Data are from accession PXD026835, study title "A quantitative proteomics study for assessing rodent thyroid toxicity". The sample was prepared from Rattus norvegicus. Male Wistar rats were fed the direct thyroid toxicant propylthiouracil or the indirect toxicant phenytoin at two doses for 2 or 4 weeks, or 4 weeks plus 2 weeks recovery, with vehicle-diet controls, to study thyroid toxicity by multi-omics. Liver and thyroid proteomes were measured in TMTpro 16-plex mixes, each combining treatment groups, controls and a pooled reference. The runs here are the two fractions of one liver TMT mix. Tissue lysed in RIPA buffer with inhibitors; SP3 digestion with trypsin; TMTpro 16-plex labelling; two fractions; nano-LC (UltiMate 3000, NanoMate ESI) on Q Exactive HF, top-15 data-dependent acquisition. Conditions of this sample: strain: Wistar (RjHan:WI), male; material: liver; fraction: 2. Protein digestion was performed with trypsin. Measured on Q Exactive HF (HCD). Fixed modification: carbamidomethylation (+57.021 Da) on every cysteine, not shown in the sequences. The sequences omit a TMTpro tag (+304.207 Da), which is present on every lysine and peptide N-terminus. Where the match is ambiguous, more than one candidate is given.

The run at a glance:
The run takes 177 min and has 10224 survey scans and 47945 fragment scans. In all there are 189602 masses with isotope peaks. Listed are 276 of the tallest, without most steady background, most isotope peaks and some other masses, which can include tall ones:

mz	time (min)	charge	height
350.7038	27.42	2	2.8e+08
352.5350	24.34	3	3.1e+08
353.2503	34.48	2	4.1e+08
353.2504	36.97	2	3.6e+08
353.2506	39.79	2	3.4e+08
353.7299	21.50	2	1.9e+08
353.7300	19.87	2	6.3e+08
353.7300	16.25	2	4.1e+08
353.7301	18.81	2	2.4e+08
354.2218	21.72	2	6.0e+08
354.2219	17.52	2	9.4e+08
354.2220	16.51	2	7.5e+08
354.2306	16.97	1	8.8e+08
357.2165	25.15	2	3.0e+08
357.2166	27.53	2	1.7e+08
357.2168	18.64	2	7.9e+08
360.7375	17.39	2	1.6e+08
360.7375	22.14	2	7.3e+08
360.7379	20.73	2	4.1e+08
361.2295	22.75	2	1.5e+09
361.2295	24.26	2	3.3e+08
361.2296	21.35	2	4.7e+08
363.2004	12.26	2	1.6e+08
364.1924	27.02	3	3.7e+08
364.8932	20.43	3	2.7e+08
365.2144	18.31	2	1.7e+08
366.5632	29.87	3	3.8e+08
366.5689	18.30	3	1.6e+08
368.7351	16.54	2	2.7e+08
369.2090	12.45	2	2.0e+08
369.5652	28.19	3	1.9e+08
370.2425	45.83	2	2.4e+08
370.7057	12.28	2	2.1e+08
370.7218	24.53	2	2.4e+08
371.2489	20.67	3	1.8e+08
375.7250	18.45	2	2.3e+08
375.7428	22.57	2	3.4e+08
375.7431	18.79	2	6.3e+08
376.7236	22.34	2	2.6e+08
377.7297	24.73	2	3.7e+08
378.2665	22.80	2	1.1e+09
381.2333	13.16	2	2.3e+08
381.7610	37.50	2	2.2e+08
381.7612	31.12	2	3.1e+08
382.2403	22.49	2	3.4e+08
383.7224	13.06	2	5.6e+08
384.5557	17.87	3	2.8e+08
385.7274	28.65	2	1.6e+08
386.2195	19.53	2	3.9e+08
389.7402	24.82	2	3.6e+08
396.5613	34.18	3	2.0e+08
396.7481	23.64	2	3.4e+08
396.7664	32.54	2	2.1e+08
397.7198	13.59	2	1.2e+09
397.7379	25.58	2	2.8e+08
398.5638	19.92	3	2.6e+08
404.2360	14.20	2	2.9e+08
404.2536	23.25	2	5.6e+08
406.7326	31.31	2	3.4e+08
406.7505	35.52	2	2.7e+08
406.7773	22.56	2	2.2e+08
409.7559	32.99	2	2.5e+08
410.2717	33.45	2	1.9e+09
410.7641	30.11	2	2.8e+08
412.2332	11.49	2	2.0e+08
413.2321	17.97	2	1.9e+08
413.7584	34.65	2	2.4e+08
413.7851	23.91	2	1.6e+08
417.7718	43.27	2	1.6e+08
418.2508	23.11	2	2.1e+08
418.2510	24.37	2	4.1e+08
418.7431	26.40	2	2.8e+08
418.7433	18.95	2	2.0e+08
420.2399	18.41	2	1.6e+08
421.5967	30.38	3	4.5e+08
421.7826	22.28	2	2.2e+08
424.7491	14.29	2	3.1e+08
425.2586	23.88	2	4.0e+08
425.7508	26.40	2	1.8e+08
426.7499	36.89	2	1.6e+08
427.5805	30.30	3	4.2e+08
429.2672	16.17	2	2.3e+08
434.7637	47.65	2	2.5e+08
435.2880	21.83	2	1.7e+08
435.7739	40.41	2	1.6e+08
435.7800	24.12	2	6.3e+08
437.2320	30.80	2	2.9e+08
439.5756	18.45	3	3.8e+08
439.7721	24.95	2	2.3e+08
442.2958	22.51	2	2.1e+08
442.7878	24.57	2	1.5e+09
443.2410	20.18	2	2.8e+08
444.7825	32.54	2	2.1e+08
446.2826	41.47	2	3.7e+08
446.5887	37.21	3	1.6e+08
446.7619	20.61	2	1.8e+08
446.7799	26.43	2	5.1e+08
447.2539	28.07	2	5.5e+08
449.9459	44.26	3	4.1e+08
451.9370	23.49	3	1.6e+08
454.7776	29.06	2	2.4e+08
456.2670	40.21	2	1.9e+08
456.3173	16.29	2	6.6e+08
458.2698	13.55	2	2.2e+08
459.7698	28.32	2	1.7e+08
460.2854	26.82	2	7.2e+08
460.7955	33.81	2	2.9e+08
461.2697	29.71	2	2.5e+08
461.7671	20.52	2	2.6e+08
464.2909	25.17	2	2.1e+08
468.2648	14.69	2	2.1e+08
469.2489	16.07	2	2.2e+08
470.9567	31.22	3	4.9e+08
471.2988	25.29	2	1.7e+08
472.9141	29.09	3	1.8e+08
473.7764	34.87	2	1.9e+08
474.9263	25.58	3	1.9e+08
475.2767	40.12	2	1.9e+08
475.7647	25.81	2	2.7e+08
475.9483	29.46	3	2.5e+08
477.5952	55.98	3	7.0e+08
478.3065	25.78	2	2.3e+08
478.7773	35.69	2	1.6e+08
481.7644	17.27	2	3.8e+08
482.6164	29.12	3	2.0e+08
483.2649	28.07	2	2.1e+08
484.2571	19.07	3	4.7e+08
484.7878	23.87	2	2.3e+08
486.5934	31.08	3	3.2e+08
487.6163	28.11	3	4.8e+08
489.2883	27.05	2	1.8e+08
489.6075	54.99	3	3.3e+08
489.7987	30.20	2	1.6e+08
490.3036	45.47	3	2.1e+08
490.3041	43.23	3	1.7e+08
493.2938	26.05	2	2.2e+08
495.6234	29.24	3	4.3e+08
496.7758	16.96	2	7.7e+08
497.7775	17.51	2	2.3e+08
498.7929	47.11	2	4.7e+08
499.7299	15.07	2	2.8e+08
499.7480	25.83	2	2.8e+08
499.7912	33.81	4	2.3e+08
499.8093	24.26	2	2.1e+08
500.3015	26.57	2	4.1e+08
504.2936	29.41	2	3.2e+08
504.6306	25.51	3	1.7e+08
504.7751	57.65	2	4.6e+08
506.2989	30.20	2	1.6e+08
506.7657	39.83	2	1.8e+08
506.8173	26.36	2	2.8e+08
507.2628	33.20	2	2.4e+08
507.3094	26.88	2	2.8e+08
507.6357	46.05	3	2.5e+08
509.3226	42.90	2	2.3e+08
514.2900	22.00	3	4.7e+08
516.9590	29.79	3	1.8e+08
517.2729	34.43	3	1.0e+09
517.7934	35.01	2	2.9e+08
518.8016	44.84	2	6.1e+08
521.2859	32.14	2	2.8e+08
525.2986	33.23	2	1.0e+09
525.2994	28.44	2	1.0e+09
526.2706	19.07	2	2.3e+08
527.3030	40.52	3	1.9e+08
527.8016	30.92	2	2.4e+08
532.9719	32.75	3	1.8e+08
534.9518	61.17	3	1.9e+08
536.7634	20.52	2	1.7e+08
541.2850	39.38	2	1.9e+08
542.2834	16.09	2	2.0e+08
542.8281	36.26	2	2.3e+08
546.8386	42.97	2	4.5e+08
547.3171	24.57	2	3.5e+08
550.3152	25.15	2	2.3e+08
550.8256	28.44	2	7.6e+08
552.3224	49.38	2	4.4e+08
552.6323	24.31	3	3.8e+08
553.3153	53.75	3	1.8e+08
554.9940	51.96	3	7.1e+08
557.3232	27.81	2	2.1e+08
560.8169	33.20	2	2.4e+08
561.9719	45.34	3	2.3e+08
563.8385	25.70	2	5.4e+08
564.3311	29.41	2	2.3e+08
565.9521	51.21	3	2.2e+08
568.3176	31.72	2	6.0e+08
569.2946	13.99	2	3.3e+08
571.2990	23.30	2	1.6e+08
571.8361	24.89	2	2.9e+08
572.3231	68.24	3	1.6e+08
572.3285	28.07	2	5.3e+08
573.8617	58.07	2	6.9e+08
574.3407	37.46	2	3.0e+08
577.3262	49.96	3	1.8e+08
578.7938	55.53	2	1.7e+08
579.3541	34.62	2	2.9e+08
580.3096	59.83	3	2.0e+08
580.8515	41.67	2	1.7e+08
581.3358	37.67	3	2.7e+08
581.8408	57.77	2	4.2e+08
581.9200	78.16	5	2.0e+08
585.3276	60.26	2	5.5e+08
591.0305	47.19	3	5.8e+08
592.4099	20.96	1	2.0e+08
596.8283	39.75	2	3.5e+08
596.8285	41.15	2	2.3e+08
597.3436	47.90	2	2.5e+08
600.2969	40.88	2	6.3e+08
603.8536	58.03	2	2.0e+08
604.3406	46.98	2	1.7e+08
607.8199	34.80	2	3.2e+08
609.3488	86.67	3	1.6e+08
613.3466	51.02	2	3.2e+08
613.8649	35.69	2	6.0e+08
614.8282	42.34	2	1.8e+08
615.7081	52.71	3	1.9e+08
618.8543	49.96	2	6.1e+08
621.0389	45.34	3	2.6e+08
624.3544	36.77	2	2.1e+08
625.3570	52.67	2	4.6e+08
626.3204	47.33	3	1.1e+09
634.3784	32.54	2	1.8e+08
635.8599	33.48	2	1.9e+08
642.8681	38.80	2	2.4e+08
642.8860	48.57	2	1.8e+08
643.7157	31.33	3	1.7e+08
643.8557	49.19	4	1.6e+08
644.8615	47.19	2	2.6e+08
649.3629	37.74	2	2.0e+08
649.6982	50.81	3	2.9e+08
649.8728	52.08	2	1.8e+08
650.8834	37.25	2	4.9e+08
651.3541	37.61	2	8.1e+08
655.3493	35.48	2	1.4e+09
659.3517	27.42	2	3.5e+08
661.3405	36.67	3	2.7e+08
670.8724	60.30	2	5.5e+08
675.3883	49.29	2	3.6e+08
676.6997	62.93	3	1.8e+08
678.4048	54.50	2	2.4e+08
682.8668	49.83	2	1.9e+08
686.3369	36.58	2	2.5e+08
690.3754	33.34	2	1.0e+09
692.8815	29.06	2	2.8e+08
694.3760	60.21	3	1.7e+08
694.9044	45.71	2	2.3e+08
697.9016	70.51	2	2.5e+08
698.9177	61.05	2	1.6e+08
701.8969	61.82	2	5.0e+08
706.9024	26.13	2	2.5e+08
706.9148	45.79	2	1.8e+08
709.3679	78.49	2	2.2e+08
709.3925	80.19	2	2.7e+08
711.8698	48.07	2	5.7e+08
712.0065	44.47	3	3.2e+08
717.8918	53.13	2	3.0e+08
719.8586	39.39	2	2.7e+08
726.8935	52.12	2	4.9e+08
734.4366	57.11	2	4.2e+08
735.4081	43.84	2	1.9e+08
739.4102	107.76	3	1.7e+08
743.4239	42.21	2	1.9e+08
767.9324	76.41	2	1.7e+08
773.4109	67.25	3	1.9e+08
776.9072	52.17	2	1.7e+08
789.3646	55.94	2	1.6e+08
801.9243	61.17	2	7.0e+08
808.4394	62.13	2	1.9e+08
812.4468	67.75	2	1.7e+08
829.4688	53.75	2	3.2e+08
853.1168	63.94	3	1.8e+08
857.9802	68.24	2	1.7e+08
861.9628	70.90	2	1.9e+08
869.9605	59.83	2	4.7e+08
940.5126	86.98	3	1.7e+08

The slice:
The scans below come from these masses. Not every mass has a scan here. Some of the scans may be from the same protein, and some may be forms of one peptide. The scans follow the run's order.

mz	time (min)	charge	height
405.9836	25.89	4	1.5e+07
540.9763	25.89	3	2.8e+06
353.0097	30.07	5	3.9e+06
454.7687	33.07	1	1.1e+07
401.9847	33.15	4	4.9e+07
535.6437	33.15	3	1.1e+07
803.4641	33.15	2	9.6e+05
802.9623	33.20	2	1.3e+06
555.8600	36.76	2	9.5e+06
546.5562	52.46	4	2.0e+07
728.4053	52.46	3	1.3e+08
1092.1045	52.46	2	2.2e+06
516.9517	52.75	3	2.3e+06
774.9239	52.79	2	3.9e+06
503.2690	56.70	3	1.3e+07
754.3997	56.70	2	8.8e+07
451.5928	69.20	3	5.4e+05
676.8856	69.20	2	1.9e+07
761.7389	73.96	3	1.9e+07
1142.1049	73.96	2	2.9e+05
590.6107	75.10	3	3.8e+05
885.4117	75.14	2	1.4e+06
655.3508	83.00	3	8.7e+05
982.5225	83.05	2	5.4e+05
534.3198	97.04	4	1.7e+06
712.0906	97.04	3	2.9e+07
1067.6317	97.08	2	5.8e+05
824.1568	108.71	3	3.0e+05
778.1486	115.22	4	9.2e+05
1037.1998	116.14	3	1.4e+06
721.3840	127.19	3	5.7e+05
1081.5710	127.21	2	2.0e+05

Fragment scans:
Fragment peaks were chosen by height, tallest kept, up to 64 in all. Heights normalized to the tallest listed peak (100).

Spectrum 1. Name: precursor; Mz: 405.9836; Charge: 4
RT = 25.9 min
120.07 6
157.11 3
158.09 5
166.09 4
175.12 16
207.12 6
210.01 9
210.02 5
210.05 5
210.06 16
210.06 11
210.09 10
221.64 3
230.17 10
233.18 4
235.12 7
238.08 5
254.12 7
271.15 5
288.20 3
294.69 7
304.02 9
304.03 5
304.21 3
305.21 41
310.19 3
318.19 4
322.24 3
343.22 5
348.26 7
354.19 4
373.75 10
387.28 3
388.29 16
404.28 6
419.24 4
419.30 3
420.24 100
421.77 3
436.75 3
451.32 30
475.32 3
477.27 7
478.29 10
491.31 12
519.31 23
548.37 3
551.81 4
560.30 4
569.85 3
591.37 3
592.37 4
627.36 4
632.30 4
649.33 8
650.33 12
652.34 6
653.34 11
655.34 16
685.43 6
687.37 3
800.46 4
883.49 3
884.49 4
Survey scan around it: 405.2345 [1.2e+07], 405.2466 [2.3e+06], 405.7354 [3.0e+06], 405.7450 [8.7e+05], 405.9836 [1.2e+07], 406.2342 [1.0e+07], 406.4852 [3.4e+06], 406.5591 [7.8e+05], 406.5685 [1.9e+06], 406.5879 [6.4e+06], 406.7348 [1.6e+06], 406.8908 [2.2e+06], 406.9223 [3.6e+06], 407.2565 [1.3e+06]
Leading candidate: DVM[Oxidation]NRPHK (99%)
Peak annotations: {"y2²⁺": 294.69, "intact tag": 305.21, "y3²⁺": 343.22, "b1": 420.24, "y1": 451.32, "y5²⁺": 478.29, "a2": 491.31, "b2": 519.31, "y6²⁺": 551.81, "y3": 685.43}

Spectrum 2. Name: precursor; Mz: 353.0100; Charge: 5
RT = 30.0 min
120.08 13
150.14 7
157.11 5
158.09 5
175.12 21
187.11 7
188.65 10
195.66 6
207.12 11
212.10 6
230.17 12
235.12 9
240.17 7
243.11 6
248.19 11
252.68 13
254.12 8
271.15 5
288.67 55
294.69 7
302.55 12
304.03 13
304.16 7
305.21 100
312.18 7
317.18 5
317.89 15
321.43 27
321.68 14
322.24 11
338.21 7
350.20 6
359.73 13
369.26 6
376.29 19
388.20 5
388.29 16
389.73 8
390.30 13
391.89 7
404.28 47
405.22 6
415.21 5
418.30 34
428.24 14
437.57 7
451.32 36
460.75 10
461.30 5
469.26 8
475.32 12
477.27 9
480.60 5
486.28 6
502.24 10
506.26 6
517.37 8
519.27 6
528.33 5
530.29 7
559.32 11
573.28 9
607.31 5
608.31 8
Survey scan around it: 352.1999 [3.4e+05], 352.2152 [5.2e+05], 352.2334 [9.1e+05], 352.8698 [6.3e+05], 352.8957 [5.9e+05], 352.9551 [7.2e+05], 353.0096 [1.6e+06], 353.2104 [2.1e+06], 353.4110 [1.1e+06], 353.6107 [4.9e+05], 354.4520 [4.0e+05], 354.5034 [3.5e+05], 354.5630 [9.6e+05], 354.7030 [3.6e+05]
Leading candidate: RDVMNRPHK (99%)
Peak annotations: {"b2²⁺": 288.67, "y2²⁺": 294.69, "intact tag": 305.21, "b3²⁺": 338.21, "b7³⁺": 391.89, "b8³⁺": 437.57, "y1": 451.32, "b5²⁺": 460.75, "b6-NH3²⁺": 530.29, "b2-NH3": 559.32}

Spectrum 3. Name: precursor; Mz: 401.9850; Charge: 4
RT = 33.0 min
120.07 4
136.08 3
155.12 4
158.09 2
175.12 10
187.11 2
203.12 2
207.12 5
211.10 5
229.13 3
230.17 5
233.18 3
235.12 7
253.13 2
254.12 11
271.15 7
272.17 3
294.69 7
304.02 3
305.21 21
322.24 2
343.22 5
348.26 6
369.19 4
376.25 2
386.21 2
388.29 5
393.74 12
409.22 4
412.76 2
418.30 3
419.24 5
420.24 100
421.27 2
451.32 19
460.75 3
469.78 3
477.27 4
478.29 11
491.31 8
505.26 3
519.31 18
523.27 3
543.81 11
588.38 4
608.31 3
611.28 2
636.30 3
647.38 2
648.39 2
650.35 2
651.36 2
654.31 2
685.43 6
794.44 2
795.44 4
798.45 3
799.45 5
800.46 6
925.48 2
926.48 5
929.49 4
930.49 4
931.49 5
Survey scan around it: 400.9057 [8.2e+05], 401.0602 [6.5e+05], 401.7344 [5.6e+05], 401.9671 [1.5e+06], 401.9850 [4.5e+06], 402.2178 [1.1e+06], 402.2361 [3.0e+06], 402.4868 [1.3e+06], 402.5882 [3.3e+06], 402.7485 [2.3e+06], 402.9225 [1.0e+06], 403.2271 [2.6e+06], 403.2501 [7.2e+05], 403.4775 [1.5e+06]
Compared with scan 1, the neutral mass is about 15.99 Da lighter. Recurring here: scan 1's b1, b2, y1, y2²⁺, y3, y3²⁺ and y5²⁺. Moved by the same mass, divided by the ion's charge: scan 1's y6²⁺ to 543.81.
Leading candidate: DVMNRPHK (99%)
Peak annotations: {"int(PH-CO)": 207.12, "int(PH)": 235.12, "int(NR)": 271.15, "y2²⁺": 294.69, "intact tag": 305.21, "y3²⁺": 343.22, "y4-NH3²⁺": 412.76, "b1": 420.24, "y4²⁺": 421.27, "y1": 451.32, "b5²⁺": 460.75, "y5-NH3²⁺": 469.78, "y5²⁺": 478.29, "a2": 491.31, "int(NRPH)": 505.26, "b2": 519.31, "y6²⁺": 543.81, "y2": 588.38, "b3": 650.35, "y3": 685.43}

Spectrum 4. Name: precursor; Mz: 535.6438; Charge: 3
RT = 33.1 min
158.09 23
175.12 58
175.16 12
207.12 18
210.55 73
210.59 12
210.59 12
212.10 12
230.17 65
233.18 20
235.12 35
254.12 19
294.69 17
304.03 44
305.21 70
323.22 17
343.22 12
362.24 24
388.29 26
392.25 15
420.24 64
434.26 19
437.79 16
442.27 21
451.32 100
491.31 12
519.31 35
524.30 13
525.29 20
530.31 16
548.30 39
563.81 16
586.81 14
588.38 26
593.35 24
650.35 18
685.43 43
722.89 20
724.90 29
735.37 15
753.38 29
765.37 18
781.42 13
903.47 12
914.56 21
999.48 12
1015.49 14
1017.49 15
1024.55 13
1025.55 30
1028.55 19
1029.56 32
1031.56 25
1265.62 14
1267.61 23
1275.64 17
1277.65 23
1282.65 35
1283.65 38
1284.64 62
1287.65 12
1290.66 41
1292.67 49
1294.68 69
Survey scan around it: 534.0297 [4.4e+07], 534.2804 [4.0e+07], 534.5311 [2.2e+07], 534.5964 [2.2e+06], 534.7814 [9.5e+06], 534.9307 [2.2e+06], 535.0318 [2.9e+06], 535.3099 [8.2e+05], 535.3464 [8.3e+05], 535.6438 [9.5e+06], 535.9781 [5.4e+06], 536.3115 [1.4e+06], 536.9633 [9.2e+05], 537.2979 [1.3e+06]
Same neutral mass as scan 3, at another charge and at about the same time. Recurring here: scan 3's b1, b2, b3, y1, y2, y2²⁺, y3 and y3²⁺.
Leading candidate: DVMNRPHK (99%)
Peak annotations: {"y2²⁺": 294.69, "intact tag": 305.21, "y3²⁺": 343.22, "a1": 392.25, "b1": 420.24, "y1": 451.32, "a2": 491.31, "b2": 519.31, "y2": 588.38, "y7²⁺": 593.35, "b3": 650.35, "y3": 685.43, "b5-NH3": 903.47}

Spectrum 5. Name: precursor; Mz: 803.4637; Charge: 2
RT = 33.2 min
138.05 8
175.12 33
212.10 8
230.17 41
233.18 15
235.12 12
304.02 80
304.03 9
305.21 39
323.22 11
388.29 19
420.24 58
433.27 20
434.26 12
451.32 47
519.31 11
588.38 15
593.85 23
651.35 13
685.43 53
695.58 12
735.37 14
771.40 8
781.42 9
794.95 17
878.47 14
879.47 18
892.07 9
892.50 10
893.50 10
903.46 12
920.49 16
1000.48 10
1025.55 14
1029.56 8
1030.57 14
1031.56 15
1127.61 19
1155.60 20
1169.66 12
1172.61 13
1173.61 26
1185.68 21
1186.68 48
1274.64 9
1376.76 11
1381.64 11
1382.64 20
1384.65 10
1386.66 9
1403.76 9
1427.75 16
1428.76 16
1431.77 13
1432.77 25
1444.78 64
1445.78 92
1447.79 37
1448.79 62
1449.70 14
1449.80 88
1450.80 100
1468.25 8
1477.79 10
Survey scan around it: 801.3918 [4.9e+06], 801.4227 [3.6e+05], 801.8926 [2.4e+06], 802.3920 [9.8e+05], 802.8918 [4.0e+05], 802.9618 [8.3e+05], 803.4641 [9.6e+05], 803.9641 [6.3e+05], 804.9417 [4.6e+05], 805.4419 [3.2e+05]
Leading candidate: DVMNRPHK selected as M+1 (99%)
Peak annotations: {"intact tag": 305.21, "b1": 420.24, "y1": 451.32, "b2": 519.31, "y2": 588.38, "y3": 685.43, "a5": 892.50, "a5 isotope": 893.50, "b5-NH3": 903.46, "b5": 920.49, "y7": 1185.68, "y7 isotope": 1186.68}

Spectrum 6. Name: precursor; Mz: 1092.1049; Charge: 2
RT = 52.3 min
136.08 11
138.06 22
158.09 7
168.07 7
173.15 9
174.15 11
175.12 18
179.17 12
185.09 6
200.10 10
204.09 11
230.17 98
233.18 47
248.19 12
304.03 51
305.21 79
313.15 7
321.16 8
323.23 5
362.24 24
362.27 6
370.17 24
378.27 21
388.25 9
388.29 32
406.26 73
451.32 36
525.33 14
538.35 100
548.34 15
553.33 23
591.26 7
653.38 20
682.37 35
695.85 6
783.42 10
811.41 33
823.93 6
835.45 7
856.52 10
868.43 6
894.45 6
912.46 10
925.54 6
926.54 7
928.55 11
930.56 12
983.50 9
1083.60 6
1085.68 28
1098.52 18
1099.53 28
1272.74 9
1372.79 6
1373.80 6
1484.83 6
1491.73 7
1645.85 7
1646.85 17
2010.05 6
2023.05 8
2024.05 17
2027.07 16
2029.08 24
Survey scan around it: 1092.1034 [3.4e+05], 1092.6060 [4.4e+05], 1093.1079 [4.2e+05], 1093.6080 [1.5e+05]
Leading candidate: TFEETADKDSK (99%)
Peak annotations: {"intact tag": 305.21, "a1": 378.27, "b1": 406.26, "y1": 451.32, "a2": 525.33, "y2": 538.35, "b2": 553.33, "y3": 653.38, "b3": 682.37, "a4": 783.42, "b4": 811.41, "b5-H2O": 894.45, "b5": 912.46, "b6": 983.50, "p-NH3²⁺": 1083.60, "y4": 1085.68, "b7": 1098.52, "y7": 1372.79, "y7 isotope": 1373.80, "b9": 1645.85}

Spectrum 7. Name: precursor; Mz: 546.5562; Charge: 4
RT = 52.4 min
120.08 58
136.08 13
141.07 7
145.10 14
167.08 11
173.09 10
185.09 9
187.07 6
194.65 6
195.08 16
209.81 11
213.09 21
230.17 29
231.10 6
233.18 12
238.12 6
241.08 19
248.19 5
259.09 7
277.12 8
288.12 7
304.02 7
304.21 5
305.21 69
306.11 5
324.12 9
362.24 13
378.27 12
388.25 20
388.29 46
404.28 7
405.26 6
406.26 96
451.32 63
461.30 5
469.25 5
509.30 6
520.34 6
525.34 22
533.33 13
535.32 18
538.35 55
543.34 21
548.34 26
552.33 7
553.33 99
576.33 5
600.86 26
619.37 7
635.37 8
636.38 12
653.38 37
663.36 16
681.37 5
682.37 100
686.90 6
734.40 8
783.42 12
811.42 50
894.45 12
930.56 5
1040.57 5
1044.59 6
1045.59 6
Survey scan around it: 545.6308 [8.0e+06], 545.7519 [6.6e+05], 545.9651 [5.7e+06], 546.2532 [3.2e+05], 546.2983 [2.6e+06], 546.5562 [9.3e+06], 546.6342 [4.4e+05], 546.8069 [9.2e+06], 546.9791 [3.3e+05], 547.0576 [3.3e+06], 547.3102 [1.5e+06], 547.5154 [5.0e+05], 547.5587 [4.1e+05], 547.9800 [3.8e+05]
Same neutral mass as scan 6, at another charge and at about the same time. Shared peaks include scan 6's b1, b2, b3, b4, y1, y2 and y3.
Leading candidate: TFEETADKDSK (99%)
Peak annotations: {"immonium F": 120.08, "int(TA-CO)": 145.10, "int(TA)": 173.09, "int(AD)": 187.07, "int(ET-H2O)": 213.09, "int(ET)": 231.10, "int(EE-H2O)": 241.08, "int(EE)": 259.09, "int(FE)": 277.12, "int(TAD)": 288.12, "intact tag": 305.21, "a1": 378.27, "b1": 406.26, "y1": 451.32, "y2-H2O": 520.34, "a2": 525.34, "b2-H2O": 535.32, "y2": 538.35, "y4²⁺": 543.34, "int(DK)": 548.34, "b2": 553.33, "y5²⁺": 600.86, "int(ADK)": 619.37, "y3-H2O": 635.37, "y6²⁺": 636.38, "y3": 653.38, "int(DKD)": 663.36, "b3": 682.37, "y7²⁺": 686.90, "int(ADKD)": 734.40, "a4": 783.42, "b4": 811.42, "b5-H2O": 894.45}

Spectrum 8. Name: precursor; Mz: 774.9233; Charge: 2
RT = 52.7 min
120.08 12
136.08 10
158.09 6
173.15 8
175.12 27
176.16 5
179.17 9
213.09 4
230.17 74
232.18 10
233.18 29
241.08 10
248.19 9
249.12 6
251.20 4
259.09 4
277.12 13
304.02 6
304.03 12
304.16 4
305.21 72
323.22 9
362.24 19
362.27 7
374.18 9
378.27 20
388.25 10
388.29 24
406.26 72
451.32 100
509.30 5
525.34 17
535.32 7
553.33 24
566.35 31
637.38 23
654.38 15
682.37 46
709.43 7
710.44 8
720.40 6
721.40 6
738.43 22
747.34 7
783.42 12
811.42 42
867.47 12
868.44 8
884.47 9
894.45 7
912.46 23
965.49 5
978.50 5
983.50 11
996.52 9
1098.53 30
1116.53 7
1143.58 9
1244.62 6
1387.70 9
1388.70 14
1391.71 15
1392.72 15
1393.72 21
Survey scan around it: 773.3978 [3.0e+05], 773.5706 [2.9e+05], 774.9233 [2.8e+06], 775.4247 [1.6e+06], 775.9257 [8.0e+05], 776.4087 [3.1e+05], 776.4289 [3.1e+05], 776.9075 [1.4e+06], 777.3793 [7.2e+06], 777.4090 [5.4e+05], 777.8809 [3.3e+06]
Compared with scan 6, the neutral mass is about 634.36 Da lighter. Shared peaks include scan 6's b1, b2, b3, b4, b5, b6, b7 and y1. Moved by the same mass: that scan's y7 to 738.43 (y4 here).
Leading candidate: TFEETADK (99%)
Peak annotations: {"immonium F": 120.08, "int(EE-H2O)": 241.08, "int(FE-CO)": 249.12, "int(EE)": 259.09, "int(FE)": 277.12, "intact tag": 305.21, "a1": 378.27, "b1": 406.26, "y1": 451.32, "a2": 525.34, "b2-H2O": 535.32, "b2": 553.33, "y2": 566.35, "y3": 637.38, "a3": 654.38, "b3": 682.37, "y4-NH3": 721.40, "y4": 738.43, "a4": 783.42, "b4": 811.42, "y5": 867.47, "a5": 884.47, "b5-H2O": 894.45, "b5": 912.46, "b6-H2O": 965.49, "y6-H2O": 978.50, "b6": 983.50, "y6": 996.52, "b7": 1098.53, "y7": 1143.58}

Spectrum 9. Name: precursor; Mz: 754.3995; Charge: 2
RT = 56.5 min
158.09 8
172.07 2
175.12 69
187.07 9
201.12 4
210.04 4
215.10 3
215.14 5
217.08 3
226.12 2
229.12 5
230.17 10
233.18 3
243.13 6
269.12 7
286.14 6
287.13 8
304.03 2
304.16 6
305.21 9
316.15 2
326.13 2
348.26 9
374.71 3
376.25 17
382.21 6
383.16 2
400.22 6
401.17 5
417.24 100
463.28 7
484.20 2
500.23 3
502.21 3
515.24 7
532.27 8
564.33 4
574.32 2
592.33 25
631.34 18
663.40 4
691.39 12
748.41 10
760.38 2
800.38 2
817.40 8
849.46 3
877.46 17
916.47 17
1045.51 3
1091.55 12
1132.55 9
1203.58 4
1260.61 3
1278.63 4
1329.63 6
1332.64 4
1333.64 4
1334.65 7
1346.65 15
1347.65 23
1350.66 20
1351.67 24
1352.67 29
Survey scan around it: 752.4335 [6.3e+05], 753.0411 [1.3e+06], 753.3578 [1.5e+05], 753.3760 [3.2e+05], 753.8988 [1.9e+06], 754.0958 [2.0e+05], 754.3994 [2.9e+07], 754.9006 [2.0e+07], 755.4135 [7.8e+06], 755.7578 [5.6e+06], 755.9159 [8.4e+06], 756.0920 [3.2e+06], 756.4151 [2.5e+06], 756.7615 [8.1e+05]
Leading candidate: ASEVGEVDLER (99%)
Peak annotations: {"y1-NH3": 158.09, "y1": 175.12, "int(GE)": 187.07, "int(EV-CO)": 201.12, "int(VD)": 215.10, "int(LE-CO)": 215.14, "int(SE)": 217.08, "int(EV)": 229.12, "int(LE)": 243.13, "int(EVG)": 286.14, "y2-NH3": 287.13, "y2": 304.16, "intact tag": 305.21, "int(SEV)": 316.15, "a1": 348.26, "b1": 376.25, "y3-NH3": 400.22, "int(GEVD)": 401.17, "y3": 417.24, "b2": 463.28, "y4-NH3": 515.24, "y4": 532.27, "a3": 564.33, "b3-H2O": 574.32, "b3": 592.33, "y5": 631.34, "a4": 663.40, "b4": 691.39, "b5": 748.41, "y6": 760.38, "y7-NH3": 800.38, "y7": 817.40, "a6": 849.46, "b6": 877.46, "y8": 916.47, "y9": 1045.51, "b8": 1091.55, "y10": 1132.55}

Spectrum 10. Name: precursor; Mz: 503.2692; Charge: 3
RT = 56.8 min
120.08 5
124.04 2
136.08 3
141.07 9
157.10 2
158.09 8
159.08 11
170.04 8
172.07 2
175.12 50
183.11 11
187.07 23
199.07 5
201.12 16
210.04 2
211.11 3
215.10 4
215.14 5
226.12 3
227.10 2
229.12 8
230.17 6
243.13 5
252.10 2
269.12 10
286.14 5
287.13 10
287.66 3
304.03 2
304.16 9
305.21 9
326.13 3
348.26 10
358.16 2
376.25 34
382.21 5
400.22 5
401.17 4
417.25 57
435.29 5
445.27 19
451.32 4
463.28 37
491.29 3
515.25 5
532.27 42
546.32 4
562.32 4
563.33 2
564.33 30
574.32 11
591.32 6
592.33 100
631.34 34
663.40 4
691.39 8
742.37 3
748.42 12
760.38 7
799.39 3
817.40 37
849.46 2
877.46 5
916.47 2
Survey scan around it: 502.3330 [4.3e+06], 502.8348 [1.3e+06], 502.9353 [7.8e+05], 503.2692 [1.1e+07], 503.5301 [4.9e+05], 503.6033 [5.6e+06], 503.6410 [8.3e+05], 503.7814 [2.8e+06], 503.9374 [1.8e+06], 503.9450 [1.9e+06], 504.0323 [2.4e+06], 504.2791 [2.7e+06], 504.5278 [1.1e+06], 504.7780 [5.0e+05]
The same neutral mass as scan 9, at another charge and at about the same time. The peaks in common include that scan's y1, y2, y3, y4, y5, y6, y7 and y8.
Leading candidate: ASEVGEVDLER (99%)
Peak annotations: {"int(VG)": 157.10, "y1-NH3": 158.09, "int(GE-CO)": 159.08, "y1": 175.12, "int(GE)": 187.07, "int(EV-CO)": 201.12, "int(EV-H2O)": 211.11, "int(VD)": 215.10, "int(LE-CO)": 215.14, "int(EV)": 229.12, "int(LE)": 243.13, "int(EVG)": 286.14, "y2-NH3": 287.13, "y2": 304.16, "intact tag": 305.21, "a1": 348.26, "int(DLE)": 358.16, "b1": 376.25, "y3-NH3": 400.22, "int(GEVD)": 401.17, "y3": 417.25, "a2": 435.29, "b2-H2O": 445.27, "b2": 463.28, "y4-NH3": 515.25, "y4": 532.27, "a3": 564.33, "b3-H2O": 574.32, "b3": 592.33, "y5": 631.34, "a4": 663.40, "b4": 691.39, "y6-H2O": 742.37, "b5": 748.42, "y6": 760.38, "y7-H2O": 799.39, "y7": 817.40, "a6": 849.46, "b6": 877.46, "y8": 916.47}

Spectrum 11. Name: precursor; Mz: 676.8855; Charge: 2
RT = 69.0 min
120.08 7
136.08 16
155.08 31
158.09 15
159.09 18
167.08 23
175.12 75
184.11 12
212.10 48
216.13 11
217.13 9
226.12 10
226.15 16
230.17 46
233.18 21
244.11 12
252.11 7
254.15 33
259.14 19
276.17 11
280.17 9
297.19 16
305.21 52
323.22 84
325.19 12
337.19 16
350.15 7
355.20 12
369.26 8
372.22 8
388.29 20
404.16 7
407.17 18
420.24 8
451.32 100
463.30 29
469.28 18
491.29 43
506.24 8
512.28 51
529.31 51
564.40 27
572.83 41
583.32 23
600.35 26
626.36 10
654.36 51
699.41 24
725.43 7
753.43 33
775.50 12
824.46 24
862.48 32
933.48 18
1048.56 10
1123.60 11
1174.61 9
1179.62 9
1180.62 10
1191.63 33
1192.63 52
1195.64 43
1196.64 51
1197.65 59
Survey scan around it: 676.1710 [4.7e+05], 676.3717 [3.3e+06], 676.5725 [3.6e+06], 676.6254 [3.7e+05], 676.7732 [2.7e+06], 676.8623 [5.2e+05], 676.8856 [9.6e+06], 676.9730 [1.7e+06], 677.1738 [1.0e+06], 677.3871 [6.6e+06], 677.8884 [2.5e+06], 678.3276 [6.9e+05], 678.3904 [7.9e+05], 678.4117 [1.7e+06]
Leading candidate: WYVAPGVTR (99%)
Peak annotations: {"immonium Y": 136.08, "y1-NH3": 158.09, "immonium W": 159.09, "y1": 175.12, "int(APG)": 226.12, "int(PGV)": 254.15, "y2-NH3": 259.14, "y2": 276.17, "intact tag": 305.21, "int(VAPG)": 325.19, "int(PGVT)": 355.20, "a1": 463.30, "b1": 491.29, "y5-NH3": 512.28, "y5": 529.31, "y6-NH3": 583.32, "y6": 600.35, "a2": 626.36, "b2": 654.36, "y7": 699.41, "a3": 725.43, "b3": 753.43, "b4": 824.46, "y8": 862.48}

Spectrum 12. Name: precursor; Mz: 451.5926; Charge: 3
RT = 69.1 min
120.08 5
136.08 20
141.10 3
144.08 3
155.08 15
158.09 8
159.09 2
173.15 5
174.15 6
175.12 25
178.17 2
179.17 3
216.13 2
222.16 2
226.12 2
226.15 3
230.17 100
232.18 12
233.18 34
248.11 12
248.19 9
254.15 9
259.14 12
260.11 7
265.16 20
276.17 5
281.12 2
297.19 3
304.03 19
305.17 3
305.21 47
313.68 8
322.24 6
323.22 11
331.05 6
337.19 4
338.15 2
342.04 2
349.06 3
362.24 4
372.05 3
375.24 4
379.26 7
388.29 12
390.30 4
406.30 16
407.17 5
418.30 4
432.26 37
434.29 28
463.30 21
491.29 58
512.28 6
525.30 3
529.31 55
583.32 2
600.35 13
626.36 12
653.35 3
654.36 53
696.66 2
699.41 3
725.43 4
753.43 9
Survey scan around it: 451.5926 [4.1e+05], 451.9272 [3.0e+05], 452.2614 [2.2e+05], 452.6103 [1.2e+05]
The same neutral mass as scan 11, in a different charge state and at about the same time. The peaks in common include scan 11's b1, b2, b3, y1, y2, y5, y6 and y7.
Leading candidate: WYVAPGVTR (99%)
Peak annotations: {"immonium Y": 136.08, "int(PG)": 155.08, "y1-NH3": 158.09, "immonium W": 159.09, "y1": 175.12, "int(APG)": 226.12, "int(PGV)": 254.15, "y2-NH3": 259.14, "y5²⁺": 265.16, "y2": 276.17, "intact tag": 305.21, "y3": 375.24, "y4": 432.26, "a1": 463.30, "b1": 491.29, "y5-NH3": 512.28, "y5": 529.31, "y6-NH3": 583.32, "y6": 600.35, "a2": 626.36, "b2": 654.36, "y7": 699.41, "a3": 725.43, "b3": 753.43}

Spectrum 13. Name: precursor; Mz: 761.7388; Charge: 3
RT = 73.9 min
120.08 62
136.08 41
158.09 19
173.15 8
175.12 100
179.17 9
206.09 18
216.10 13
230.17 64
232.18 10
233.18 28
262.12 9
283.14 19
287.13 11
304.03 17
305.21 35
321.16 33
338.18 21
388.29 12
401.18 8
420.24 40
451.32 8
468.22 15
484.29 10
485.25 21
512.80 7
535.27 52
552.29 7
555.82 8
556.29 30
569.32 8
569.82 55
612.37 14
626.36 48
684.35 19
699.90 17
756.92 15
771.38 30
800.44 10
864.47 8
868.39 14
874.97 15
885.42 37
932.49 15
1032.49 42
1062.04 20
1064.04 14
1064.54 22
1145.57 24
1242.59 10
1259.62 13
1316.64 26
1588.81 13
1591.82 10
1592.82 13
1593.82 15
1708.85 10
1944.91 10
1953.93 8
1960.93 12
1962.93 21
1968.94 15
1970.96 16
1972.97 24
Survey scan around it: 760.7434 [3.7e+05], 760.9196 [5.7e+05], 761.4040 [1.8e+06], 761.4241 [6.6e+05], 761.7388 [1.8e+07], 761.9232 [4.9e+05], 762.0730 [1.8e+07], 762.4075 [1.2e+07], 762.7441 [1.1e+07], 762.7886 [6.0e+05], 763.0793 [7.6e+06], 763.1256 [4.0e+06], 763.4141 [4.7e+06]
Leading candidate: DDKGNLFNSQAFYR (99%)
Peak annotations: {"immonium F": 120.08, "immonium Y": 136.08, "y1-NH3": 158.09, "y1": 175.12, "int(SQ)": 216.10, "int(FN)": 262.12, "int(SQA)": 287.13, "intact tag": 305.21, "y2-NH3": 321.16, "y2": 338.18, "int(NSQA)": 401.18, "b1": 420.24, "y3-NH3": 468.22, "b3²⁺": 484.29, "y3": 485.25, "b4²⁺": 512.80, "b2": 535.27, "y4": 556.29, "b5²⁺": 569.82, "b6²⁺": 626.36, "y5": 684.35, "b7²⁺": 699.90, "b8²⁺": 756.92, "y6": 771.38, "b9²⁺": 800.44, "b10²⁺": 864.47, "y7-NH3": 868.39, "y12²⁺": 874.97, "y7": 885.42, "y13²⁺": 932.49, "y8": 1032.49, "y9": 1145.57, "y10-NH3": 1242.59, "y10": 1259.62, "y11": 1316.64}

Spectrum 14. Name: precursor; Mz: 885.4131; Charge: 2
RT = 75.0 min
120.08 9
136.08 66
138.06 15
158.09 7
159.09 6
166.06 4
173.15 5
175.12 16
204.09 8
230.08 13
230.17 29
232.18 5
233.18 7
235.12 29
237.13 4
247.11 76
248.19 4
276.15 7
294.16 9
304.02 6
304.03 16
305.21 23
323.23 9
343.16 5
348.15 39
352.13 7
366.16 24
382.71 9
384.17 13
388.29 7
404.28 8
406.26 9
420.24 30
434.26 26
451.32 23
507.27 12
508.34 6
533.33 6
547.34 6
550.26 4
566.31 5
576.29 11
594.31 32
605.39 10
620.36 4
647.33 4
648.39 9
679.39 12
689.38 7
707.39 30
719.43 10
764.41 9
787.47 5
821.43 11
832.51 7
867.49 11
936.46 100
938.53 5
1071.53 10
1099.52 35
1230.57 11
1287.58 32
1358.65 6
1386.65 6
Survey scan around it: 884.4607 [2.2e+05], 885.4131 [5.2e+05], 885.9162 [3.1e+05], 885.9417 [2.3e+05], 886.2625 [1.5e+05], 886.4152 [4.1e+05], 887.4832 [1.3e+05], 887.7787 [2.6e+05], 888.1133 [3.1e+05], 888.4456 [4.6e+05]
Leading candidate: DSSLGGDYMGVHPM (99%)
Peak annotations: {"immonium Y": 136.08, "int(GGD)": 230.08, "int(HP)": 235.12, "int(VH)": 237.13, "y2": 247.11, "int(GVH)": 294.16, "intact tag": 305.21, "int(LGGD)": 343.16, "int(YMG)": 352.13, "y3-H2O": 366.16, "y3": 384.17, "b1": 420.24, "b2": 507.27, "a3": 566.31, "b3-H2O": 576.29, "b3": 594.31, "a4": 679.39, "b4-H2O": 689.38, "b4": 707.39, "b5": 764.41, "b6": 821.43, "b7": 936.46, "a8": 1071.53, "b8": 1099.52, "b9": 1230.57, "b10": 1287.58, "a11": 1358.65, "b11": 1386.65}

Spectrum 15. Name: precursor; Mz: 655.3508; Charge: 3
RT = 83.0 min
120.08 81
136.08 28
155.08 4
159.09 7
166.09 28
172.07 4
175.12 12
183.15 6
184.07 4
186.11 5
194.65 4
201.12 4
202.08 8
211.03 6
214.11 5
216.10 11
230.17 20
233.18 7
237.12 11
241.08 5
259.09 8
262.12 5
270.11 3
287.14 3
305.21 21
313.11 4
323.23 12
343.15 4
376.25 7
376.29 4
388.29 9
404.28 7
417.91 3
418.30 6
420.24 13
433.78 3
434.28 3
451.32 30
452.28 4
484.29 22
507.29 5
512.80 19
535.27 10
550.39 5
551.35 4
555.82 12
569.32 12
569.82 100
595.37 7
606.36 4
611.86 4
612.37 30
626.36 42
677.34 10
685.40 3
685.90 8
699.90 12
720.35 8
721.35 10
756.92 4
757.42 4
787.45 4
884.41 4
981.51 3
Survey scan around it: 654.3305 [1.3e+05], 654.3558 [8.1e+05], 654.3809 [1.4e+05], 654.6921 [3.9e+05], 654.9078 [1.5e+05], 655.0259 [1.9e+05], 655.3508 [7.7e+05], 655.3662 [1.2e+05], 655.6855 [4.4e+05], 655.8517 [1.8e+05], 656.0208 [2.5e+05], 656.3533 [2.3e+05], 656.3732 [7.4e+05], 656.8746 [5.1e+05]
Relative to scan 13, this peptide measures about 319.16 Da lighter. Shared peaks include scan 13's b1, b2, b3²⁺, b4²⁺, b5²⁺, b6²⁺, b7²⁺ and b8²⁺. Shifted by that mass: scan 13's y3 to 166.09 (y1 here), y4 to 237.12 (y2 here).
Leading candidate: DDKGNLFNSQAF (99%)
Peak annotations: {"immonium F": 120.08, "y1": 166.09, "int(GN)": 172.07, "int(NS-H2O)": 184.07, "int(NS)": 202.08, "int(SQ)": 216.10, "y2": 237.12, "int(FN)": 262.12, "int(SQA)": 287.14, "intact tag": 305.21, "b1": 420.24, "b3²⁺": 484.29, "b4²⁺": 512.80, "b2": 535.27, "b5²⁺": 569.82, "b6²⁺": 626.36, "b7²⁺": 699.90, "b8²⁺": 756.92, "b8²⁺ isotope": 757.42}

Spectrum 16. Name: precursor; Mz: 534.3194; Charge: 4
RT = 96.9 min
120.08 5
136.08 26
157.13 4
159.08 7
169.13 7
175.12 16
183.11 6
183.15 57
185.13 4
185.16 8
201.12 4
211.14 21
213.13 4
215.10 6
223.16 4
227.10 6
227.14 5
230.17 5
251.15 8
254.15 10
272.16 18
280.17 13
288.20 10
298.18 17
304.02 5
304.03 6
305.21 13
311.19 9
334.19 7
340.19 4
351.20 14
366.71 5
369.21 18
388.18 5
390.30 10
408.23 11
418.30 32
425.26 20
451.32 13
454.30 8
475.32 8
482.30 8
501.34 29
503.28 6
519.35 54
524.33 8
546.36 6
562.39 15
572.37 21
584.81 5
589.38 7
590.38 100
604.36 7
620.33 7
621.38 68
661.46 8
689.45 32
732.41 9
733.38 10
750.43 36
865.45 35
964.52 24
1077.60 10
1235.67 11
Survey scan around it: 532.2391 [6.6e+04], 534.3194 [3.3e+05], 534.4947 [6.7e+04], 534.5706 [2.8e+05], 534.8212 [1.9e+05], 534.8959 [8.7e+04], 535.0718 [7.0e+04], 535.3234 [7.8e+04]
Leading candidate: LTAVPLSALVDEPVHIR (99%)
Peak annotations: {"int(AL-CO)": 157.13, "int(SA)": 159.08, "y1": 175.12, "int(LS-H2O)": 183.11, "int(PL-CO)": 183.15, "int(AL)": 185.13, "int(LS)": 201.12, "int(PL)": 211.14, "y3²⁺": 213.13, "int(VD)": 215.10, "int(HI-CO)": 223.16, "int(EP)": 227.10, "int(HI)": 251.15, "int(TAV-H2O)": 254.15, "int(TAV)": 272.16, "int(PLS-H2O)": 280.17, "y2": 288.20, "int(PLS)": 298.18, "intact tag": 305.21, "y5²⁺": 311.19, "int(PVH)": 334.19, "y6-H2O²⁺": 366.71, "int(TAVP)": 369.21, "a1": 390.30, "y3-NH3": 408.23, "b1": 418.30, "y3": 425.26, "int(PLSAL)": 482.30, "b2-H2O": 501.34, "b2": 519.35, "y4": 524.33, "a3": 562.39, "b3-H2O": 572.37, "b3": 590.38, "y5-NH3": 604.36, "y5": 621.38, "a4": 661.46, "b4": 689.45, "y6-H2O": 732.41, "y6": 750.43, "y7": 865.45, "y8": 964.52, "y9": 1077.60, "y11": 1235.67}

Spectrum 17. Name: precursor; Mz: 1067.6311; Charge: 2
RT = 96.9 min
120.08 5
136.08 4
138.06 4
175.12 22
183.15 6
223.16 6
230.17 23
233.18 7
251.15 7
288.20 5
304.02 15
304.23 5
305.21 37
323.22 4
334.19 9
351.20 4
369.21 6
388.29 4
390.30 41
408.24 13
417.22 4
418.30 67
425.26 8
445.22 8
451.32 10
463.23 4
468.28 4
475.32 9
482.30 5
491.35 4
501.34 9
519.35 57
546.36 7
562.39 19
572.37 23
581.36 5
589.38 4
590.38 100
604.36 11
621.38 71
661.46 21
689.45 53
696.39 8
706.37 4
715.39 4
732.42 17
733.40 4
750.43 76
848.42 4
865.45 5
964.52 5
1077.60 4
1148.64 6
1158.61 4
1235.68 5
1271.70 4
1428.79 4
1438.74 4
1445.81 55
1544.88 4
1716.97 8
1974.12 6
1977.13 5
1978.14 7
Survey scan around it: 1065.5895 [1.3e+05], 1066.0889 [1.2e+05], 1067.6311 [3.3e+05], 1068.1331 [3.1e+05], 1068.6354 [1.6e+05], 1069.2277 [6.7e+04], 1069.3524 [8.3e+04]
The same neutral mass as scan 16, at another charge and at about the same time. Shared peaks include scan 16's y2, y3, y5, y6, y7, y8, y9 and y11.
Leading candidate: LTAVPLSALVDEPVHIR (99%)
Peak annotations: {"y1": 175.12, "int(HI-CO)": 223.16, "int(HI)": 251.15, "y2": 288.20, "intact tag": 305.21, "int(PVH)": 334.19, "int(TAVP)": 369.21, "a1": 390.30, "y3-NH3": 408.24, "b1": 418.30, "y3": 425.26, "int(EPVH)": 463.23, "int(PLSAL)": 482.30, "a2": 491.35, "b2-H2O": 501.34, "b2": 519.35, "a3": 562.39, "b3-H2O": 572.37, "int(PLSALV)": 581.36, "b3": 590.38, "y5-NH3": 604.36, "y5": 621.38, "a4": 661.46, "b4": 689.45, "y6-H2O": 732.42, "y6-NH3": 733.40, "y6": 750.43, "y7-NH3": 848.42, "y7": 865.45, "y8": 964.52, "y9": 1077.60, "y10": 1148.64, "y11": 1235.68, "y13-NH3": 1428.79, "y13": 1445.81, "y14": 1544.88, "y16": 1716.97}

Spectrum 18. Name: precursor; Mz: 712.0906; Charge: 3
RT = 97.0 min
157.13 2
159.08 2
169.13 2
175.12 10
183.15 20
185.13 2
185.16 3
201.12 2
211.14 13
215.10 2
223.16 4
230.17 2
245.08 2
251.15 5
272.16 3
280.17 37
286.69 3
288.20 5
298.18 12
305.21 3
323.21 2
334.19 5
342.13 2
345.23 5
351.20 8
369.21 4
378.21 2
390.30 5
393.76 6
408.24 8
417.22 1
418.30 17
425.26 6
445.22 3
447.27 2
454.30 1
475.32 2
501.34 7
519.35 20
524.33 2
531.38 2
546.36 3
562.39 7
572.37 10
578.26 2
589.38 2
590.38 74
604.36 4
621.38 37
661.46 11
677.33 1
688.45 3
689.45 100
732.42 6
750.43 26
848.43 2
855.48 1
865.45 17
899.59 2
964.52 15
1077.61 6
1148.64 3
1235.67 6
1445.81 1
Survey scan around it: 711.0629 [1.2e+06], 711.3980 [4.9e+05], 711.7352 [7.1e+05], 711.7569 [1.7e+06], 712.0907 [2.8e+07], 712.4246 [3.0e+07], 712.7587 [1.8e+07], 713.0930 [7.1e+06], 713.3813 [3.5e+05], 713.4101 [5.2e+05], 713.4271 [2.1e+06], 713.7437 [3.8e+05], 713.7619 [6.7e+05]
The same neutral mass as scan 16, in a different charge state and at about the same time. The peaks in common include scan 16's y3, y4, y5, y6, y7, y8, y9 and y11.
Leading candidate: LTAVPLSALVDEPVHIR (99%)
Peak annotations: {"int(AL-CO)": 157.13, "int(SA)": 159.08, "y1": 175.12, "int(PL-CO)": 183.15, "int(AL)": 185.13, "int(LS)": 201.12, "int(PL)": 211.14, "int(VD)": 215.10, "int(HI-CO)": 223.16, "int(DE)": 245.08, "int(HI)": 251.15, "int(TAV)": 272.16, "int(PLS-H2O)": 280.17, "y2": 288.20, "int(PLS)": 298.18, "intact tag": 305.21, "int(PVH)": 334.19, "int(DEP)": 342.13, "int(TAVP)": 369.21, "a1": 390.30, "y3-NH3": 408.24, "b1": 418.30, "y3": 425.26, "int(PVHI)": 447.27, "b2-H2O": 501.34, "b2": 519.35, "y4": 524.33, "a3": 562.39, "b3-H2O": 572.37, "b3": 590.38, "y5-NH3": 604.36, "y5": 621.38, "a4": 661.46, "b4": 689.45, "y6-H2O": 732.42, "y6": 750.43, "y7-NH3": 848.43, "y7": 865.45, "b6": 899.59, "y8": 964.52, "y9": 1077.61, "y10": 1148.64, "y11": 1235.67, "y13": 1445.81}

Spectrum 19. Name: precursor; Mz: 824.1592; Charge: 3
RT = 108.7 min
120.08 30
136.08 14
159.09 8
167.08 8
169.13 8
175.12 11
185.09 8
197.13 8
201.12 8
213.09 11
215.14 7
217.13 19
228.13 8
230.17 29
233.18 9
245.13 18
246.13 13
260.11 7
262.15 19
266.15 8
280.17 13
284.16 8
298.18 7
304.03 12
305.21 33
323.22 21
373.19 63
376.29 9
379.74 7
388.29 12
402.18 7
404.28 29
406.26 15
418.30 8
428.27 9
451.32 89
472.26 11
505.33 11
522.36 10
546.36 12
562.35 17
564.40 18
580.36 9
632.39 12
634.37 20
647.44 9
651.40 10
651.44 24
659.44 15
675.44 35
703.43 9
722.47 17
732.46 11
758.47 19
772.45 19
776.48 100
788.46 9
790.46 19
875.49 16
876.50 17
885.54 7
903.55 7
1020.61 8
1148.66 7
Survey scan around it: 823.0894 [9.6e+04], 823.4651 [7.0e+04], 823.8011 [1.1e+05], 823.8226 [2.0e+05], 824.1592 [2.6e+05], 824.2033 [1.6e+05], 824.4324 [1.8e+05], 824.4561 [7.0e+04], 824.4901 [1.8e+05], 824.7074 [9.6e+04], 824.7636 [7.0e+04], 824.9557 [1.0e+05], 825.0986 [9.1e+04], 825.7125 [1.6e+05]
Leading candidate: VTGLTPFQVVCLQASLK selected as M+1 (90%)
Peak annotations: {"immonium F": 120.08, "intact tag": 305.21, "int(PFQ)": 373.19, "a1": 376.29, "int(CLQ)": 402.18, "b1": 404.28, "y1": 451.32, "int(PFQV)": 472.26, "b2": 505.33, "b3": 562.35, "y2": 564.40, "a4": 647.44, "y3": 651.44, "b4": 675.44, "y4": 722.47, "b5-H2O": 758.47, "b5": 776.48, "b7": 1020.61, "b8": 1148.66}

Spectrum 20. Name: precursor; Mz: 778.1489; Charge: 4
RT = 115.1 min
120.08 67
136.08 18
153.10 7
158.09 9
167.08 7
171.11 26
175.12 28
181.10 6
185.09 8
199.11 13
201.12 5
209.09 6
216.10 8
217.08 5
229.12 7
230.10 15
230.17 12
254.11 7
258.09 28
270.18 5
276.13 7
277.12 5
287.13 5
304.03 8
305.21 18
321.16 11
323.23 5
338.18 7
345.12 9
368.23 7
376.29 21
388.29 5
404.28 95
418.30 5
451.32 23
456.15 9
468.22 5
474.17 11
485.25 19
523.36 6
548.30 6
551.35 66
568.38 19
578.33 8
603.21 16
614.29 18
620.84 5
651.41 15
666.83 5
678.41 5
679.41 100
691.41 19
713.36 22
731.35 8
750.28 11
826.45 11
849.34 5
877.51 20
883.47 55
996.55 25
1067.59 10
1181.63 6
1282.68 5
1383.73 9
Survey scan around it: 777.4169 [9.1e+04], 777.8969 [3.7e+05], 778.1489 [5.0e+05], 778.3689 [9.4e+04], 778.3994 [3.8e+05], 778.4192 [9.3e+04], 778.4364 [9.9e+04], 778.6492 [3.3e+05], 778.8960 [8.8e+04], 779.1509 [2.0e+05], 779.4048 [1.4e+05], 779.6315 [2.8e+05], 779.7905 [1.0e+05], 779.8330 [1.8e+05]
Leading candidate: VFQPTPCSEEFVTTNALGLVEFYR selected as M+1 (99%)
Peak annotations: {"immonium F": 120.08, "immonium Y": 136.08, "y1-NH3": 158.09, "int(LG)": 171.11, "y1": 175.12, "int(PT-H2O)": 181.10, "int(PT)": 199.11, "int(VT)": 201.12, "int(TN)": 216.10, "int(SE)": 217.08, "int(VE)": 229.12, "int(PC-CO)": 230.10, "int(PC)": 258.09, "int(GLV)": 270.18, "int(FQ)": 276.13, "int(EF)": 277.12, "int(TNA)": 287.13, "intact tag": 305.21, "y2-NH3": 321.16, "y2": 338.18, "int(PCS)": 345.12, "a1": 376.29, "b1": 404.28, "y3-NH3": 468.22, "int(PCSE)": 474.17, "y3": 485.25, "a2": 523.36, "b2": 551.35, "int(PCSEE)": 603.21, "y4": 614.29, "a3": 651.41, "b3": 679.41, "y5": 713.36, "int(PCSEEF)": 750.28, "y6": 826.45, "b5": 877.51, "y7": 883.47, "y8": 996.55, "y9": 1067.59, "y10": 1181.63, "y11": 1282.68, "y12": 1383.73}

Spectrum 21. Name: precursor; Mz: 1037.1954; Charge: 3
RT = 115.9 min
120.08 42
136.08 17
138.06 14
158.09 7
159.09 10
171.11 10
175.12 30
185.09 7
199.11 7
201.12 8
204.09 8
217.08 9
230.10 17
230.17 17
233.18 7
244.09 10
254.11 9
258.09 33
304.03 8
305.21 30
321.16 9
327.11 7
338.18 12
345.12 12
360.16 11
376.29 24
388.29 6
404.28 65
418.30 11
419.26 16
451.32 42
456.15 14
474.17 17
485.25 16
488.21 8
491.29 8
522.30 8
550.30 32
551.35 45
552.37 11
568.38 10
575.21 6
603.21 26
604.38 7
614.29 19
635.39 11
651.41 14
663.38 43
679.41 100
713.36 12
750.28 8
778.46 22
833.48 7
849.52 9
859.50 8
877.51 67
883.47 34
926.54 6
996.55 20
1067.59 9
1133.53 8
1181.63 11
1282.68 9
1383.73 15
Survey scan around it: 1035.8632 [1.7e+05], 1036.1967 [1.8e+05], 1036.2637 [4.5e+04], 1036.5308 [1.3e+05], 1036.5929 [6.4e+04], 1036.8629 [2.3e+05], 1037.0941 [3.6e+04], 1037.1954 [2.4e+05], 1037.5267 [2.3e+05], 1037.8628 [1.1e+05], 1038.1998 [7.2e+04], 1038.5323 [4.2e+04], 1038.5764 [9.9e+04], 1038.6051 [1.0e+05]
Leading candidate: VFQPTPCSEEFVTTNALGLVEFYR selected as M+1 (99%)
Peak annotations: {"immonium F": 120.08, "immonium Y": 136.08, "y1-NH3": 158.09, "int(LG)": 171.11, "y1": 175.12, "int(PT)": 199.11, "int(VT)": 201.12, "int(SE)": 217.08, "int(PC-CO)": 230.10, "int(PC)": 258.09, "intact tag": 305.21, "y2-NH3": 321.16, "int(PCS-H2O)": 327.11, "y2": 338.18, "int(PCS)": 345.12, "a1": 376.29, "b1": 404.28, "int(PCSE)": 474.17, "y3": 485.25, "b2": 551.35, "int(PCSEE)": 603.21, "y4": 614.29, "a3": 651.41, "b3": 679.41, "y5": 713.36, "int(PCSEEF)": 750.28, "a5": 849.52, "b5-H2O": 859.50, "b5": 877.51, "y7": 883.47, "y8": 996.55, "y9": 1067.59, "y10": 1181.63, "y11": 1282.68, "y12": 1383.73}

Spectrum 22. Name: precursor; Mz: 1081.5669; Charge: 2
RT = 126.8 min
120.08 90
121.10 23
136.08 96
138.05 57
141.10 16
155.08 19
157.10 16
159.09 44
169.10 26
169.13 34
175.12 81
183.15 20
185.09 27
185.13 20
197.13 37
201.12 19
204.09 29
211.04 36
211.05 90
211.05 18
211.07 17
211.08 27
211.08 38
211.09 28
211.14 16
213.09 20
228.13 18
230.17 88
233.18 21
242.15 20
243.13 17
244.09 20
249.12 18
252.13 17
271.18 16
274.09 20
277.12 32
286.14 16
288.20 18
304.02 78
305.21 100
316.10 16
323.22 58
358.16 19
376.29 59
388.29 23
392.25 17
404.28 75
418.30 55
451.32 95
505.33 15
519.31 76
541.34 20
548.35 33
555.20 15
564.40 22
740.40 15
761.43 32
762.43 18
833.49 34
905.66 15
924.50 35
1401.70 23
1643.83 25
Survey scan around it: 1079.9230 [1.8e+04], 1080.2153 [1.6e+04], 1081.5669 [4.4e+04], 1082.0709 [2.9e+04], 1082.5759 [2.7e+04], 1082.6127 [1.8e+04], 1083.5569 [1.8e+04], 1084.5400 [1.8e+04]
Leading candidate: VDLEYFEEGVEFLLR (99%)
Peak annotations: {"immonium F": 120.08, "immonium Y": 136.08, "y1": 175.12, "y2-NH3": 271.18, "int(EGV)": 286.14, "y2": 288.20, "intact tag": 305.21, "int(DLE)": 358.16, "a1": 376.29, "b1": 404.28, "b2": 519.31, "y4": 548.35, "b4": 761.43, "y7": 833.49, "b5": 924.50, "y11": 1401.70, "y13": 1643.83}

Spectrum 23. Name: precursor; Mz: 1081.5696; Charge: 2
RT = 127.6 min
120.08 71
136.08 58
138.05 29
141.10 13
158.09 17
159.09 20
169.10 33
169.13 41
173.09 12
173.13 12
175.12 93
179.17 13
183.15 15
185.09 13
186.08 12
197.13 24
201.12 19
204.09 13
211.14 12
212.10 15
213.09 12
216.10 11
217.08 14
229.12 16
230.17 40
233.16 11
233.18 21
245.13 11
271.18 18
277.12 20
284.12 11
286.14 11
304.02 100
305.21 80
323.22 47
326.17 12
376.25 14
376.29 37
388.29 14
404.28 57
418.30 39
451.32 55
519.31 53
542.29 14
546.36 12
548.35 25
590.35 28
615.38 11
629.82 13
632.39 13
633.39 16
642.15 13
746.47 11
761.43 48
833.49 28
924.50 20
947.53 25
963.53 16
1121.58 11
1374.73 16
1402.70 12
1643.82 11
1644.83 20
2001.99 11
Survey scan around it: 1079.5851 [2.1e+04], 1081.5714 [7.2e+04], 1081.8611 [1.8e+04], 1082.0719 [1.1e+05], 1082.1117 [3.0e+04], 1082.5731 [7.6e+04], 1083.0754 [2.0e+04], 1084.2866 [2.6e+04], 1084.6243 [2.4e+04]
The same precursor as scan 22. Recurring here: scan 22's b1, b2, b4, b5, y1, y4, y7 and y13.
Leading candidate: VDLEYFEEGVEFLLR (99%)
Peak annotations: {"immonium F": 120.08, "immonium Y": 136.08, "y1-NH3": 158.09, "y1": 175.12, "y2-NH3": 271.18, "int(EGV)": 286.14, "intact tag": 305.21, "a1": 376.29, "b1": 404.28, "b2": 519.31, "y4": 548.35, "b3": 632.39, "b4": 761.43, "y7": 833.49, "b5": 924.50, "y13": 1643.82, "y13 isotope": 1644.83}

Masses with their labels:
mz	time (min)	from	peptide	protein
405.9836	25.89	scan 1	DVM[Oxidation]NRPHK	Baat
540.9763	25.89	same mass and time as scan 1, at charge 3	DVM[Oxidation]NRPHK	Baat
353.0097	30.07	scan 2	RDVMNRPHK	Baat
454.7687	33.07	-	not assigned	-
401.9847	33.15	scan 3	DVMNRPHK	Baat
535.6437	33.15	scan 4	DVMNRPHK	Baat
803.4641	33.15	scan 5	DVMNRPHK selected as M+1	Baat
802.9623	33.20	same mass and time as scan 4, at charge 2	DVMNRPHK	Baat
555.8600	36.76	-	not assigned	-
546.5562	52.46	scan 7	TFEETADKDSK	Baat
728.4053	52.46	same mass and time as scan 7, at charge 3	TFEETADKDSK	Baat
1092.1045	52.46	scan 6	TFEETADKDSK	Baat
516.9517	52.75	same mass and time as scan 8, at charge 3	TFEETADK	Baat
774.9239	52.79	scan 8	TFEETADK	Baat
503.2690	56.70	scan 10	ASEVGEVDLER	Baat
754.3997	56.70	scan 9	ASEVGEVDLER	Baat
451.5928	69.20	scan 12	WYVAPGVTR	Baat
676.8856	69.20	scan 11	WYVAPGVTR	Baat
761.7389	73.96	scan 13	DDKGNLFNSQAFYR	Baat
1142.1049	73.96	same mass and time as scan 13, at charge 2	DDKGNLFNSQAFYR	Baat
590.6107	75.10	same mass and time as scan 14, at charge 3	DSSLGGDYMGVHPM	Baat
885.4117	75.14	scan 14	DSSLGGDYMGVHPM	Baat
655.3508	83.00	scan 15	DDKGNLFNSQAF	Baat
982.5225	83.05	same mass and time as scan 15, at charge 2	DDKGNLFNSQAF	Baat
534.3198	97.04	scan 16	LTAVPLSALVDEPVHIR	Baat
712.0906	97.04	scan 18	LTAVPLSALVDEPVHIR	Baat
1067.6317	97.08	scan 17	LTAVPLSALVDEPVHIR	Baat
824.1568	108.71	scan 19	VTGLTPFQVVCLQASLK selected as M+1	Baat
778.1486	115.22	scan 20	VFQPTPCSEEFVTTNALGLVEFYR selected as M+1	Baat
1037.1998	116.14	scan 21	VFQPTPCSEEFVTTNALGLVEFYR selected as M+1	Baat
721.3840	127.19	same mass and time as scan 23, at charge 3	VDLEYFEEGVEFLLR	Baat
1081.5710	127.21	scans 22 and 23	VDLEYFEEGVEFLLR	Baat

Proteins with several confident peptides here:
- Scans 1, 2, 3, 4, 5, 6, 7, 8, 9, 10, 11, 12, 13, 14, 15, 16, 17, 18, 19, 20, 21, 22 and 23: 13 peptides of Bile acid-CoA:amino acid N-acyltransferase (Baat, Q63276). These scans cover residues 4-76, 94-102, 131-139, 206-220 and 274-308 of its 420 residues.